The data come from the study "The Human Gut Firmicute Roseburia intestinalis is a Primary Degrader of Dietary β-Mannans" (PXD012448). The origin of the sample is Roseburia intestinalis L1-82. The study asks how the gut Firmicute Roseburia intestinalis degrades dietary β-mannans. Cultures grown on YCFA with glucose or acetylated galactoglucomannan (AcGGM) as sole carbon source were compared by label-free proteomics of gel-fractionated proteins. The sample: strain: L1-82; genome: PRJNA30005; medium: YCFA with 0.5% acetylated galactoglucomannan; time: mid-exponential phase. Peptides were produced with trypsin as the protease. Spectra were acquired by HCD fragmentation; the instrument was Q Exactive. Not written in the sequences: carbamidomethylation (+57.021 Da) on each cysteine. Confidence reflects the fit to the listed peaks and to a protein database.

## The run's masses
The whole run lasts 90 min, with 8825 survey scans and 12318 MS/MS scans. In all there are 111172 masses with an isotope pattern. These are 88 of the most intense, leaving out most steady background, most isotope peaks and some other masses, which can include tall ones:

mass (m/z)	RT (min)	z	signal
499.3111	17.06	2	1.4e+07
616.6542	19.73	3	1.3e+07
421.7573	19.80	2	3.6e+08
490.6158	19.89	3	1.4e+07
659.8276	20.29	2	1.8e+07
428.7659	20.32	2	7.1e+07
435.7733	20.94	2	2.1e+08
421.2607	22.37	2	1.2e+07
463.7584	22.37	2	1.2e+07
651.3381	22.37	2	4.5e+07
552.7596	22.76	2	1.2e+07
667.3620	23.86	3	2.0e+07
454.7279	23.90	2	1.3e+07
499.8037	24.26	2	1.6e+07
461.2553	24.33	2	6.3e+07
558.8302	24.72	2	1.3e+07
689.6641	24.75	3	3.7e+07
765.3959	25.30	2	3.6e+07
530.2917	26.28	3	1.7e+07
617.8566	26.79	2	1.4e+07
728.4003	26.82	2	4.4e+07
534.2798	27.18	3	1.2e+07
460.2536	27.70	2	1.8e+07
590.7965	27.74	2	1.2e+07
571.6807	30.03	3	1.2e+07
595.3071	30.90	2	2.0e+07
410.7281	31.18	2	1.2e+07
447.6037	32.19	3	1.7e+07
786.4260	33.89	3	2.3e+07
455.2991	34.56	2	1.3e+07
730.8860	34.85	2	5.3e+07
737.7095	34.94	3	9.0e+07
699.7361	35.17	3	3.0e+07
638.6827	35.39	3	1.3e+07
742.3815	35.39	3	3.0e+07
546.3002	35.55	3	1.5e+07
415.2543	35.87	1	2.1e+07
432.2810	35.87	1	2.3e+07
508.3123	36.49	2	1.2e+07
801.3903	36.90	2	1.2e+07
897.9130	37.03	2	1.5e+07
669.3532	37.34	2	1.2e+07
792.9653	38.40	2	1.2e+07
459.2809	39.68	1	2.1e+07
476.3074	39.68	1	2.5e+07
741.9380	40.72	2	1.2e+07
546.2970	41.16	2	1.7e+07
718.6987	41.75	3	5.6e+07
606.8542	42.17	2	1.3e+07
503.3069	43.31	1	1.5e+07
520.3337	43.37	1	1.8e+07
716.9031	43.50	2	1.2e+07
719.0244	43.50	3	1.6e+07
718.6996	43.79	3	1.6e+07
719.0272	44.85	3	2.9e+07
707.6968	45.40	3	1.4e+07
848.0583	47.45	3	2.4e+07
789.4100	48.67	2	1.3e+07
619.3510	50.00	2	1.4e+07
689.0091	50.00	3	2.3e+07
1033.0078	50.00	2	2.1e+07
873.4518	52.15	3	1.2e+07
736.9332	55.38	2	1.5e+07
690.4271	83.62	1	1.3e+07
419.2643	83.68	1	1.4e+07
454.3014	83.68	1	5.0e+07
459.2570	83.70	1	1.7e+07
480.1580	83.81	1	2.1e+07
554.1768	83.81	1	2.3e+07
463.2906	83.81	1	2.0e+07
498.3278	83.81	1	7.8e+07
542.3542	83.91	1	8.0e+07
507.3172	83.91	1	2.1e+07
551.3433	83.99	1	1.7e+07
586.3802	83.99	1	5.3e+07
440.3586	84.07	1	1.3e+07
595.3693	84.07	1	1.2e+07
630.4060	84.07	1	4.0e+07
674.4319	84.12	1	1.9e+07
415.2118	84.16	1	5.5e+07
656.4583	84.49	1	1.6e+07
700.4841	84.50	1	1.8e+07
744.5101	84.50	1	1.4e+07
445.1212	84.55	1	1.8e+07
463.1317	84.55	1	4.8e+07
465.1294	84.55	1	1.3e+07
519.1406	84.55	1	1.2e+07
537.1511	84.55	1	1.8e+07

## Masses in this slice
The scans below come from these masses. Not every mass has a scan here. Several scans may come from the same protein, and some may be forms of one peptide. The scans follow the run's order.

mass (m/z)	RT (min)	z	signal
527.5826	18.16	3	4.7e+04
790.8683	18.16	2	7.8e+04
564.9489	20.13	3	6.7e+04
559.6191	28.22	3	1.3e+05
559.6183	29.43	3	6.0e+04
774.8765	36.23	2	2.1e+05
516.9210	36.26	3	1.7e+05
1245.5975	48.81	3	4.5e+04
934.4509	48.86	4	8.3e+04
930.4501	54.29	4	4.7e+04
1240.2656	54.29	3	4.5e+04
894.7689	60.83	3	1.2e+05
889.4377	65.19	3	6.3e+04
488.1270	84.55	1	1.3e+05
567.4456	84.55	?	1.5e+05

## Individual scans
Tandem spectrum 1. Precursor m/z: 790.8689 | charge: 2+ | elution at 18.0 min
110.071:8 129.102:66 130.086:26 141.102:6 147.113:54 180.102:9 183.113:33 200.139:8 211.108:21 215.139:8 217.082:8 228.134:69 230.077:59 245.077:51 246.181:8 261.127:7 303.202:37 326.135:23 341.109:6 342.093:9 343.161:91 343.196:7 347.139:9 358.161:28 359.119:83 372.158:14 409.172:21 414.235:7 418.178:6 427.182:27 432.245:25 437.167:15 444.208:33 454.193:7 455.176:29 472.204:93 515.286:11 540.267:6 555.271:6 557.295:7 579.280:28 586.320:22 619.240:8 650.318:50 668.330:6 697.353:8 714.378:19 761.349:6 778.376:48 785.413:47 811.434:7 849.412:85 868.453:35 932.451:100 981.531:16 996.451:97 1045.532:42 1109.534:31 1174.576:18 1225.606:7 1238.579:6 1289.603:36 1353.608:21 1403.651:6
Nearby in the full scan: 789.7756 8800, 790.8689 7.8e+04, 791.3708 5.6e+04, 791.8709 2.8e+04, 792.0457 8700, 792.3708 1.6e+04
Likeliest peptide: INDEIM(ox)AQAM(ox)EGVK
Match probability: 99%
Fragment matches:
- y1-H2O, 129.102
- y1-NH3, 130.086
- y1, 147.113
- a2, 200.139
- b2-NH3, 211.108
- int(DE-CO), 217.082
- b2, 228.134
- int(ND), 230.077
- int(DE), 245.077
- y2, 246.181
- int(IM(ox)), 261.127
- y3, 303.202
- b3-NH3, 326.135
- int(NDE-H2O), 341.109
- b3, 343.161
- int(M(ox)AQ), 347.139
- int(DEI), 358.161
- int(NDE), 359.119
- y4-H2O, 414.235
- int(M(ox)AQA), 418.178
- y4, 432.245
- a4, 444.208
- b4-H2O, 454.193
- b4-NH3, 455.176
- b4, 472.204
- y10++, 555.271
- y5, 579.280
- y6-CH4SO, 586.320
- y6, 650.318
- b6-CH4SO, 668.330
- y7-CH4SO, 714.378
- y7-NH3, 761.349
- y7, 778.376
- y8-CH4SO, 785.413
- y8, 849.412
- y9-CH4SO, 932.451
- y9, 996.451
- y10-CH4SO, 1045.532
- y10, 1109.534
- y11-CH4SO, 1174.576
- y11, 1238.579
- y12-CH4SO, 1289.603
- y12, 1353.608
- y13-CH4SO, 1403.651

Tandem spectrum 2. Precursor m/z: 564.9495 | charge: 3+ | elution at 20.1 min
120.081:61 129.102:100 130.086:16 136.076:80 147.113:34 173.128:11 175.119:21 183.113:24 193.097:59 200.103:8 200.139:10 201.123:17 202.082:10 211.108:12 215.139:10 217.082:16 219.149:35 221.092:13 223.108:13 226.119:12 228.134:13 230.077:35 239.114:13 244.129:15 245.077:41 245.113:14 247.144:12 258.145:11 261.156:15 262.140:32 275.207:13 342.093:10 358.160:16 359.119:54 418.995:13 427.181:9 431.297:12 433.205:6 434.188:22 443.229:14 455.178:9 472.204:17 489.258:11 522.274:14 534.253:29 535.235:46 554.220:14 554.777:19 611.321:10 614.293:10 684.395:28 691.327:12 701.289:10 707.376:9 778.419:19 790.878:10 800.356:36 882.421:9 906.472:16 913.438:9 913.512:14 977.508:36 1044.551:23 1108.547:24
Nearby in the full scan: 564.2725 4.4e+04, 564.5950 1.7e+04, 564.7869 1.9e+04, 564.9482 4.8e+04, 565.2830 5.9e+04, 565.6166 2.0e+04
Relative to scan 1, the neutral mass is about 112.10 Da heavier. Recurring here: scan 1's b2, b4 and y1. Shifted by that mass, divided by the ion's charge: scan 1's y9 to 1108.547 (y10 here), y10++ to 611.321 (y11++ here).
Likeliest peptide: INDEIMAQAM(ox)EGVKK
Match probability: 99%
Fragment matches:
- y1-H2O, 129.102
- y1-NH3, 130.086
- y1, 147.113
- a2, 200.139
- b2-NH3, 211.108
- b2, 228.134
- y2, 275.207
- int(DEI), 358.160
- int(NDE), 359.119
- y4, 431.297
- b4-NH3, 455.178
- b4, 472.204
- y9++, 489.258
- y10++, 554.777
- y11++, 611.321
- y6, 707.376
- y7, 778.419
- y8, 906.472
- y9-CH4SO, 913.512
- y9, 977.508
- y10-CH4SO, 1044.551
- y10, 1108.547

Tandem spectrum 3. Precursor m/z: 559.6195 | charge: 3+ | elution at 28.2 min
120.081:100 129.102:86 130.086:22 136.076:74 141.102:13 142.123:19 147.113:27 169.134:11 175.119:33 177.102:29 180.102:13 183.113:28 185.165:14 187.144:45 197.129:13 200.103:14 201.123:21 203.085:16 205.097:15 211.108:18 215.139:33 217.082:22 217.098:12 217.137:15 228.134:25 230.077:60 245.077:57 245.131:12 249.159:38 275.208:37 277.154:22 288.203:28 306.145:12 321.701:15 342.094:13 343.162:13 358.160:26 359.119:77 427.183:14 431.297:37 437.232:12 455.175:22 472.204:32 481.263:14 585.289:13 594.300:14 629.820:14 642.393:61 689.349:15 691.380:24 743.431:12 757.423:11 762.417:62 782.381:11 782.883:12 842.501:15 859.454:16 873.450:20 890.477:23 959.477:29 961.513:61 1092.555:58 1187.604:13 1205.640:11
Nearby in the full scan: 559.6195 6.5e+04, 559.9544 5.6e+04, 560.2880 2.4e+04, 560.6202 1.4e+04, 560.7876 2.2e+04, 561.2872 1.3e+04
Against scan 2, this peptide measures about 15.99 Da lighter. Shared peaks include that scan's b2, b4, y1, y2 and y4. Shifted by that mass, divided by the ion's charge: scan 2's y6 to 691.380, y7 to 762.417, y8 to 890.477, y9 to 961.513, y9++ to 481.263.
Likeliest peptide: INDEIMAQAMEGVKK
Match probability: 99%
Fragment matches:
- y1-H2O, 129.102
- y1-NH3, 130.086
- y1, 147.113
- b2-NH3, 211.108
- b2, 228.134
- y2, 275.208
- b3, 343.162
- int(DEI), 358.160
- int(NDE), 359.119
- y4, 431.297
- y8-NH3++, 437.232
- b4-NH3, 455.175
- b4, 472.204
- y9++, 481.263
- b5, 585.289
- y6, 691.380
- y7, 762.417
- y14++, 782.381
- y14++ 13C, 782.883
- y8-NH3, 873.450
- y8, 890.477
- y9, 961.513
- y10, 1092.555
- y11, 1205.640

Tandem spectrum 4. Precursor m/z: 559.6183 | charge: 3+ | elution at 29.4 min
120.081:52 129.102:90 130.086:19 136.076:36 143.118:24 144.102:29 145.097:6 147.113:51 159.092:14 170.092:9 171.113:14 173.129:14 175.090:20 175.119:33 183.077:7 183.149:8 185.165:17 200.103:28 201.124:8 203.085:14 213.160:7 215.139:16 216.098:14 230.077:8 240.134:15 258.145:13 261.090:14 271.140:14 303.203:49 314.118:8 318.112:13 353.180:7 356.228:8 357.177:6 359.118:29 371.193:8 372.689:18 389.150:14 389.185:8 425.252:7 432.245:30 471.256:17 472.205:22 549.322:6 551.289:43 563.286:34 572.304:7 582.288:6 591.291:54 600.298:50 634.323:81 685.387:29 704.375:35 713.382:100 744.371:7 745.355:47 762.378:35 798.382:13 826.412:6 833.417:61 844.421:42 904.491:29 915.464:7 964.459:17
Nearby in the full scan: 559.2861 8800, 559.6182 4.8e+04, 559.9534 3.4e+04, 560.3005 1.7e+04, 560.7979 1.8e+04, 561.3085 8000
Relative to scan 1, the neutral mass is about 96.11 Da heavier. Recurring here: that scan's y1, y3 and y4.
Likeliest peptide: KINDEIMAQAMEGVK
Match probability: 99%
Fragment matches:
- y1-H2O, 129.102
- y1-NH3, 130.086
- y1, 147.113
- int(MA-CO), 175.090
- int(AQ), 200.103
- int(MA), 203.085
- int(ND), 230.077
- int(ME), 261.090
- int(AQA), 271.140
- y3, 303.203
- int(MEG), 318.112
- b3, 356.228
- int(NDE), 359.118
- y7-H2O++, 372.689
- int(AMEG), 389.150
- y4, 432.245
- b4, 471.256
- int(INDE), 472.205
- y5, 563.286
- a5, 572.304
- b5-H2O, 582.288
- b5, 600.298
- y6, 634.323
- a6, 685.387
- b6, 713.382
- y7-H2O, 744.371
- y7-NH3, 745.355
- y7, 762.378
- b7-H2O, 826.412
- y8, 833.417
- b7, 844.421
- b8, 915.464
- y9, 964.459

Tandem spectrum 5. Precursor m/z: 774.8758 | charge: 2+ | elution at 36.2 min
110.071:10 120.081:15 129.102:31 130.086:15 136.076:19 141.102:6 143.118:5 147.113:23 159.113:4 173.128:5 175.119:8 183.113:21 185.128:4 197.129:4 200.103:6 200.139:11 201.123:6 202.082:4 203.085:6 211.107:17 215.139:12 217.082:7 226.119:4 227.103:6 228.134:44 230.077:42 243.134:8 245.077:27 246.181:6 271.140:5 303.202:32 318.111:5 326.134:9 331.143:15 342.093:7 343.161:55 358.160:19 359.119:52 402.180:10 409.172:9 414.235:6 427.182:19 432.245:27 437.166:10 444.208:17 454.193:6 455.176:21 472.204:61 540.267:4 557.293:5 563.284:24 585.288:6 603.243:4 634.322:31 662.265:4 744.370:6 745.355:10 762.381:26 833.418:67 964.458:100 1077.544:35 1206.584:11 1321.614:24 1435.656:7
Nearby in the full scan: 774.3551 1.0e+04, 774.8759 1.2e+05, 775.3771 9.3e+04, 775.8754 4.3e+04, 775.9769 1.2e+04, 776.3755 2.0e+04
Compared with scan 1, this peptide measures about 31.99 Da lighter. Recurring here: scan 1's b2, b3, b4, y1, y2, y3 and y4. Moved by the same mass: that scan's y9 to 964.458, y10 to 1077.544, y11 to 1206.584, y12 to 1321.614.
Likeliest peptide: INDEIMAQAMEGVK
Match probability: 99%
Fragment matches:
- y1-H2O, 129.102
- y1-NH3, 130.086
- y1, 147.113
- int(AQ), 200.103
- a2, 200.139
- int(ND-CO), 202.082
- int(MA), 203.085
- b2-NH3, 211.107
- int(EI-CO), 215.139
- int(DE-CO), 217.082
- b2, 228.134
- int(ND), 230.077
- int(EI), 243.134
- int(DE), 245.077
- y2, 246.181
- int(AQA), 271.140
- y3, 303.202
- int(MEG), 318.111
- b3-NH3, 326.134
- int(MAQ), 331.143
- b3, 343.161
- int(DEI), 358.160
- int(NDE), 359.119
- int(MAQA), 402.180
- y4-H2O, 414.235
- y4, 432.245
- a4, 444.208
- b4-H2O, 454.193
- b4-NH3, 455.176
- b4, 472.204
- a5, 557.293
- y5, 563.284
- b5, 585.288
- y6, 634.322
- y7-H2O, 744.370
- y7-NH3, 745.355
- y7, 762.381
- y8, 833.418
- y9, 964.458
- y10, 1077.544
- y11, 1206.584
- y12, 1321.614
- y13, 1435.656

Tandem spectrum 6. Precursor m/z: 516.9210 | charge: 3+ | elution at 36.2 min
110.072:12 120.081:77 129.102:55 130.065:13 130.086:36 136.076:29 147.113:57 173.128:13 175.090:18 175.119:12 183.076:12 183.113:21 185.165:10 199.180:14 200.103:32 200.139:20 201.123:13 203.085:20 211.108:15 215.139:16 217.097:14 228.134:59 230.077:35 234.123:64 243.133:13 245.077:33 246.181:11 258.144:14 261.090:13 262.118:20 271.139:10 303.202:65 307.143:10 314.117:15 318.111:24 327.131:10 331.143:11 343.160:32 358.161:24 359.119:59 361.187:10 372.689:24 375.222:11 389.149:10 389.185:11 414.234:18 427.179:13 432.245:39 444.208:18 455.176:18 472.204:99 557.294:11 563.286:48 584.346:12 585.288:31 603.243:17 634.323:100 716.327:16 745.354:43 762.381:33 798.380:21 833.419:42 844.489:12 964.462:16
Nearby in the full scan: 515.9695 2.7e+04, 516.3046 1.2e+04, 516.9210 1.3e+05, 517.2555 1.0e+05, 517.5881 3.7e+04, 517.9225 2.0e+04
The same neutral mass as scan 5, in a different charge state and at about the same time. The peaks in common include scan 5's y2, y3, y4, y5, y6, y7, y8 and y9.
Likeliest peptide: INDEIMAQAMEGVK
Match probability: 99%
Fragment matches:
- y1-H2O, 129.102
- y1-NH3, 130.086
- y1, 147.113
- int(MA-CO), 175.090
- int(AQ), 200.103
- a2, 200.139
- int(MA), 203.085
- b2-NH3, 211.108
- int(EI-CO), 215.139
- b2, 228.134
- int(ND), 230.077
- int(EI), 243.133
- int(DE), 245.077
- y2, 246.181
- int(ME), 261.090
- int(AQA), 271.139
- y3, 303.202
- int(MEG), 318.111
- int(MAQ), 331.143
- b3, 343.160
- int(DEI), 358.161
- int(NDE), 359.119
- y7-H2O++, 372.689
- int(AMEG), 389.149
- y4-H2O, 414.234
- y4, 432.245
- a4, 444.208
- b4-NH3, 455.176
- b4, 472.204
- a5, 557.294
- y5, 563.286
- b5, 585.288
- y6, 634.323
- b6, 716.327
- y7-NH3, 745.354
- y7, 762.381
- y8, 833.419
- y9, 964.462

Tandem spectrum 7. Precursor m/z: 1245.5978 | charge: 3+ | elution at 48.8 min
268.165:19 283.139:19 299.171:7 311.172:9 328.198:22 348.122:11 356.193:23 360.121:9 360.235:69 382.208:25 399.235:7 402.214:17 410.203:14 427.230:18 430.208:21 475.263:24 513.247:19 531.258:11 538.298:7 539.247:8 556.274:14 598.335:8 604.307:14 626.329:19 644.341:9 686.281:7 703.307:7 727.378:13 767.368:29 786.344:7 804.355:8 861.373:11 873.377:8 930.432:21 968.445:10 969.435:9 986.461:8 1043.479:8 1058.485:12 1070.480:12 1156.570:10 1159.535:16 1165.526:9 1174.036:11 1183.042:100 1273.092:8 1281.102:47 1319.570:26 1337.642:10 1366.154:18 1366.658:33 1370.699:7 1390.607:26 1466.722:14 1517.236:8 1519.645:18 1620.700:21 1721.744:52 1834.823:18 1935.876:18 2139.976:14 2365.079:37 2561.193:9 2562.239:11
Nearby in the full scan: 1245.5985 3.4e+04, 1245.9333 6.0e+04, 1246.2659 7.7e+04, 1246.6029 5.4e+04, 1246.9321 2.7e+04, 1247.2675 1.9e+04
Likeliest peptide: GANLAEM(ox)TSIGLPVPQGFTITTEACTQYYEDGRK
Match probability: 99%
Fragment matches:
- int(GLP), 268.165
- int(PQG), 283.139
- int(ANL), 299.171
- a4, 328.198
- int(AEM(ox)), 348.122
- b4, 356.193
- y3, 360.235
- int(VPQG), 382.208
- a5, 399.235
- b5-NH3, 410.203
- b5, 427.230
- int(PQGF), 430.208
- y4, 475.263
- int(PQGFT), 531.258
- b6-NH3, 539.247
- b6, 556.274
- y5, 604.307
- int(PVPQGF), 626.329
- int(PQGFTI), 644.341
- b7-NH3, 686.281
- b7, 703.307
- y6, 767.368
- b8-H2O, 786.344
- b8, 804.355
- y14++, 861.373
- b9-H2O, 873.377
- y7, 930.432
- y16++, 968.445
- b10-H2O, 986.461
- b11-H2O, 1043.479
- y8, 1058.485
- y18++, 1070.480
- b12-H2O, 1156.570
- y9, 1159.535
- y20-H2O++, 1174.036
- y20++, 1183.042
- y22++, 1281.102
- y10, 1319.570
- y23++, 1337.642
- y24++, 1366.154
- y24++ 13C, 1366.658
- b14, 1370.699
- y11, 1390.607
- y12, 1519.645
- y13, 1620.700
- y14, 1721.744
- y15, 1834.823
- y16, 1935.876
- y18, 2139.976
- y20, 2365.079
- y22, 2561.193

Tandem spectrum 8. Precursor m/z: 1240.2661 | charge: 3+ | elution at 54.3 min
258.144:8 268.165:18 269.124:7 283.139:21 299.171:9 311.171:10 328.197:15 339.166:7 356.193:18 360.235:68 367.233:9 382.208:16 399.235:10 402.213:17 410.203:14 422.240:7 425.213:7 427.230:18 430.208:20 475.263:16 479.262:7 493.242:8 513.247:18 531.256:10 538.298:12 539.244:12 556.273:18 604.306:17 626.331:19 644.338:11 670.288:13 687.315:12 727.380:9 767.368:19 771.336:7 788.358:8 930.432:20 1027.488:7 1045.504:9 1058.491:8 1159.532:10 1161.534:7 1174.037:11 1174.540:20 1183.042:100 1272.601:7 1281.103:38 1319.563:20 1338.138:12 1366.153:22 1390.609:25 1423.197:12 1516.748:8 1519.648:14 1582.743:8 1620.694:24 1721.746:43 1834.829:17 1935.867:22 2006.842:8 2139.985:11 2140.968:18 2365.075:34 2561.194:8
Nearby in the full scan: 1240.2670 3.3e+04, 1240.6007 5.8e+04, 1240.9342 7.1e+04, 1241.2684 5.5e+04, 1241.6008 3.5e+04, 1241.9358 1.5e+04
Relative to scan 7, this peptide measures about 16.00 Da lighter. The peaks in common include that scan's y14, y15, y16, y20, y20++, y22, y22++ and y24++. Shifted by that mass: that scan's b7 to 687.315, b8 to 788.358.
Likeliest peptide: GANLAEMTSIGLPVPQGFTITTEACTQYYEDGRK
Match probability: 99%
Fragment matches:
- int(SIG), 258.144
- int(GLP), 268.165
- int(PQG), 283.139
- int(ANL), 299.171
- a4, 328.197
- b4-NH3, 339.166
- b4, 356.193
- y3, 360.235
- int(GLPV), 367.233
- int(VPQG), 382.208
- a5, 399.235
- b5-NH3, 410.203
- int(PVPQ), 422.240
- b5, 427.230
- int(PQGF), 430.208
- y4, 475.263
- int(PVPQG), 479.262
- int(PQGFT), 531.256
- b6-NH3, 539.244
- b6, 556.273
- y5, 604.306
- int(PVPQGF), 626.331
- int(PQGFTI), 644.338
- b7-NH3, 670.288
- b7, 687.315
- y6, 767.368
- b8-NH3, 771.336
- b8, 788.358
- y7, 930.432
- b11-H2O, 1027.488
- b11, 1045.504
- y8, 1058.491
- y9, 1159.532
- y20-H2O++, 1174.037
- y20-H2O++ 13C, 1174.540
- y20++, 1183.042
- y22++, 1281.103
- y10, 1319.563
- y24++, 1366.153
- y11, 1390.609
- y27++, 1516.748
- y12, 1519.648
- y13, 1620.694
- y14, 1721.746
- y15, 1834.829
- y16, 1935.867
- y20, 2365.075
- y22, 2561.194

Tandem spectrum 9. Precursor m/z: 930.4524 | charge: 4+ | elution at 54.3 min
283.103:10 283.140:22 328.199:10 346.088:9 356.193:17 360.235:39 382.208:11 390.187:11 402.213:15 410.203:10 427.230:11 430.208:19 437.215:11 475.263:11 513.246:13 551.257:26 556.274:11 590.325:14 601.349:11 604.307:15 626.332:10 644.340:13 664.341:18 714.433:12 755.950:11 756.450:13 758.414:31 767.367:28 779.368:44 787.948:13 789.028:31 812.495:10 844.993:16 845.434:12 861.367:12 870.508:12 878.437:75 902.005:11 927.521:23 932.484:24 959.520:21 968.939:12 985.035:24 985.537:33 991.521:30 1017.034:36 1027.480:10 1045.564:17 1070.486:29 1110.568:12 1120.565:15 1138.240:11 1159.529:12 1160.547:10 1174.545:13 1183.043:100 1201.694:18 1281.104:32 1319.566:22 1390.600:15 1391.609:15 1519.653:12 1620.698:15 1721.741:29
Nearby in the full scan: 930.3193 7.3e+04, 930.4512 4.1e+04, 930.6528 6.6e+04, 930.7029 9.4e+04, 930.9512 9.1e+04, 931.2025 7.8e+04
Same neutral mass as scan 8, at another charge and at about the same time. Shared peaks include that scan's y9, y10, y11, y12, y13, y14, y20++ and y22++.
Likeliest peptide: GANLAEMTSIGLPVPQGFTITTEACTQYYEDGRK
Match probability: 90%
Fragment matches:
- int(PQG), 283.140
- a4, 328.199
- b4, 356.193
- y3, 360.235
- int(VPQG), 382.208
- b5-NH3, 410.203
- b5, 427.230
- int(PQGF), 430.208
- y4, 475.263
- b6, 556.274
- y5, 604.307
- int(PVPQGF), 626.332
- int(PQGFTI), 644.340
- y6, 767.367
- y20+++, 789.028
- y14++, 861.367
- b11-H2O, 1027.480
- y18++, 1070.486
- y9, 1159.529
- y20++, 1183.043
- y22++, 1281.104
- y10, 1319.566
- y11, 1390.600
- y11 13C, 1391.609
- y12, 1519.653
- y13, 1620.698
- y14, 1721.741

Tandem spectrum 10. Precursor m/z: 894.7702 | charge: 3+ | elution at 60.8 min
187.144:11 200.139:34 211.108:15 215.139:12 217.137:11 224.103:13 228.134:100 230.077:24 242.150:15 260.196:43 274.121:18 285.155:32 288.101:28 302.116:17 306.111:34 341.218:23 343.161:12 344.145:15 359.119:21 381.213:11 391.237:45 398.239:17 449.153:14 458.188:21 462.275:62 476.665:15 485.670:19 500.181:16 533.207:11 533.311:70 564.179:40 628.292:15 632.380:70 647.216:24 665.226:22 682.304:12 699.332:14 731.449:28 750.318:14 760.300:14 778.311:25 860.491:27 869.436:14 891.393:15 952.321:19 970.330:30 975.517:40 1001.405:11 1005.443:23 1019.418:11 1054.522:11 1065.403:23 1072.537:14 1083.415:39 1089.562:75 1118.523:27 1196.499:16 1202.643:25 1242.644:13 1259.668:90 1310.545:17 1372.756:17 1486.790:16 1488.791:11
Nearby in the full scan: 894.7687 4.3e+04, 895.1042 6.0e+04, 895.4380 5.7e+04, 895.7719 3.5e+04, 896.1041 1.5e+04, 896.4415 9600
Likeliest peptide: ASM(ox)PGMM(diox)DTILNLGLNDEVVAAMIK
Match probability: 50%
Not ruled out: ASM(ox)PGM(diox)MDTILNLGLNDEVVAAMIK (prob. 35%); other (prob. 15%)
The peaks do not settle the modification site.
Fragment matches, taking the likeliest candidate:
- int(TI-CO), 187.144
- int(LN-CO), 200.139
- int(TI), 215.139
- int(LN), 228.134
- int(ND), 230.077
- int(VAA), 242.150
- y2, 260.196
- int(AAM), 274.121
- int(NLG), 285.155
- b3-H2O, 288.101
- int(M(ox)PG), 302.116
- b3, 306.111
- int(ILN), 341.218
- int(LND), 343.161
- int(DEV), 344.145
- int(NDE), 359.119
- y3, 391.237
- int(LNLG), 398.239
- int(PGMM(diox)), 449.153
- int(NDEV), 458.188
- y4, 462.275
- y5, 533.311
- int(PGMM(diox)D), 564.179
- y6, 632.380
- int(PGMM(diox)DT), 665.226
- y7, 731.449
- y8, 860.491
- b9-H2O, 952.321
- b9, 970.330
- y9, 975.517
- b10-CH4SO, 1019.418
- b10-H2O, 1065.403
- y10-NH3, 1072.537
- b10, 1083.415
- y10, 1089.562
- b11, 1196.499
- y11, 1202.643
- y12-NH3, 1242.644
- y12, 1259.668
- b12, 1310.545
- y13, 1372.756
- y14, 1486.790

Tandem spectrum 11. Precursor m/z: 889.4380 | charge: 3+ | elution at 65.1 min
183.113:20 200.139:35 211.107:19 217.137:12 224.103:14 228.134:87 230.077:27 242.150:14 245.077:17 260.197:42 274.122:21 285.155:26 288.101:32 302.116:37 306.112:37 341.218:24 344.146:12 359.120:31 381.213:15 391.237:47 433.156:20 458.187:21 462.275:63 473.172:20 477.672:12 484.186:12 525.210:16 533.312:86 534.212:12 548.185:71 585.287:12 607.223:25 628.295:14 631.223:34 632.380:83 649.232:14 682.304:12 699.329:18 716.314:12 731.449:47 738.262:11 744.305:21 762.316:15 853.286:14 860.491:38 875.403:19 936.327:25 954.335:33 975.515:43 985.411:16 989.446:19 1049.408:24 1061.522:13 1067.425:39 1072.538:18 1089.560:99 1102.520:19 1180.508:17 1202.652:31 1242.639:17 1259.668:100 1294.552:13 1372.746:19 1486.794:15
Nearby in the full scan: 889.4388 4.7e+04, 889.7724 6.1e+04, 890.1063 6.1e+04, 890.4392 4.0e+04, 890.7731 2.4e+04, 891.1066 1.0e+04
Likeliest peptide: ASM(ox)PGM(ox)MDTILNLGLNDEVVAAMIK
Match probability: 90%
Not ruled out: ASM(ox)PGMM(ox)DTILNLGLNDEVVAAMIK (prob. 10%)
The peaks do not settle the modification site.
Fragment matches, taking the likeliest candidate:
- int(LN-CO), 200.139
- int(LN), 228.134
- int(ND), 230.077
- int(VAA), 242.150
- int(DE), 245.077
- y2, 260.197
- int(AAM), 274.122
- int(NLG), 285.155
- b3-H2O, 288.101
- int(M(ox)PG), 302.116
- b3, 306.112
- int(ILN), 341.218
- int(DEV), 344.146
- int(NDE), 359.120
- y3, 391.237
- int(PGM(ox)M), 433.156
- int(NDEV), 458.187
- y4, 462.275
- y5, 533.312
- int(PGM(ox)MD), 548.185
- b6, 607.223
- y6, 632.380
- int(PGM(ox)MDT), 649.232
- y7, 731.449
- b7, 738.262
- b8, 853.286
- y8, 860.491
- b9-H2O, 936.327
- b9, 954.335
- y9, 975.515
- b10-H2O, 1049.408
- b10, 1067.425
- y10-NH3, 1072.538
- y10, 1089.560
- b11, 1180.508
- y11, 1202.652
- y12-NH3, 1242.639
- y12, 1259.668
- b12, 1294.552
- y13, 1372.746
- y14, 1486.794

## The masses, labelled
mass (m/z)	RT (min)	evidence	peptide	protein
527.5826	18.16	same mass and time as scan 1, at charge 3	INDEIM(ox)AQAM(ox)EGVK	ppdK
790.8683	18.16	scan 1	INDEIM(ox)AQAM(ox)EGVK	ppdK
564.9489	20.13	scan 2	INDEIMAQAM(ox)EGVKK	ppdK
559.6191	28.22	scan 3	INDEIMAQAMEGVKK	ppdK
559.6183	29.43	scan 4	KINDEIMAQAMEGVK	ppdK
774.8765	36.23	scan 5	INDEIMAQAMEGVK	ppdK
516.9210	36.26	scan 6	INDEIMAQAMEGVK	ppdK
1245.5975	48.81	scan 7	GANLAEM(ox)TSIGLPVPQGFTITTEACTQYYEDGRK	ppdK
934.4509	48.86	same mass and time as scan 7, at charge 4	GANLAEM(ox)TSIGLPVPQGFTITTEACTQYYEDGRK	ppdK
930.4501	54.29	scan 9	GANLAEMTSIGLPVPQGFTITTEACTQYYEDGRK	ppdK
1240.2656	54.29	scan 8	GANLAEMTSIGLPVPQGFTITTEACTQYYEDGRK	ppdK
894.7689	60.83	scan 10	ASM(ox)PGMM(diox)DTILNLGLNDEVVAAMIK (site uncertain)	ppdK
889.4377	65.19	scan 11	ASM(ox)PGM(ox)MDTILNLGLNDEVVAAMIK (site uncertain)	ppdK
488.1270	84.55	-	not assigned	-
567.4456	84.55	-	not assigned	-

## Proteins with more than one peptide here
- Scans 1, 2, 3, 4, 5, 6, 7, 8, 9, 10 and 11: 5 peptides of Pyruvate, phosphate dikinase (ppdK, A0AAQ2UFV3). These scans cover residues 24-72 and 98-122 of its 880 residues.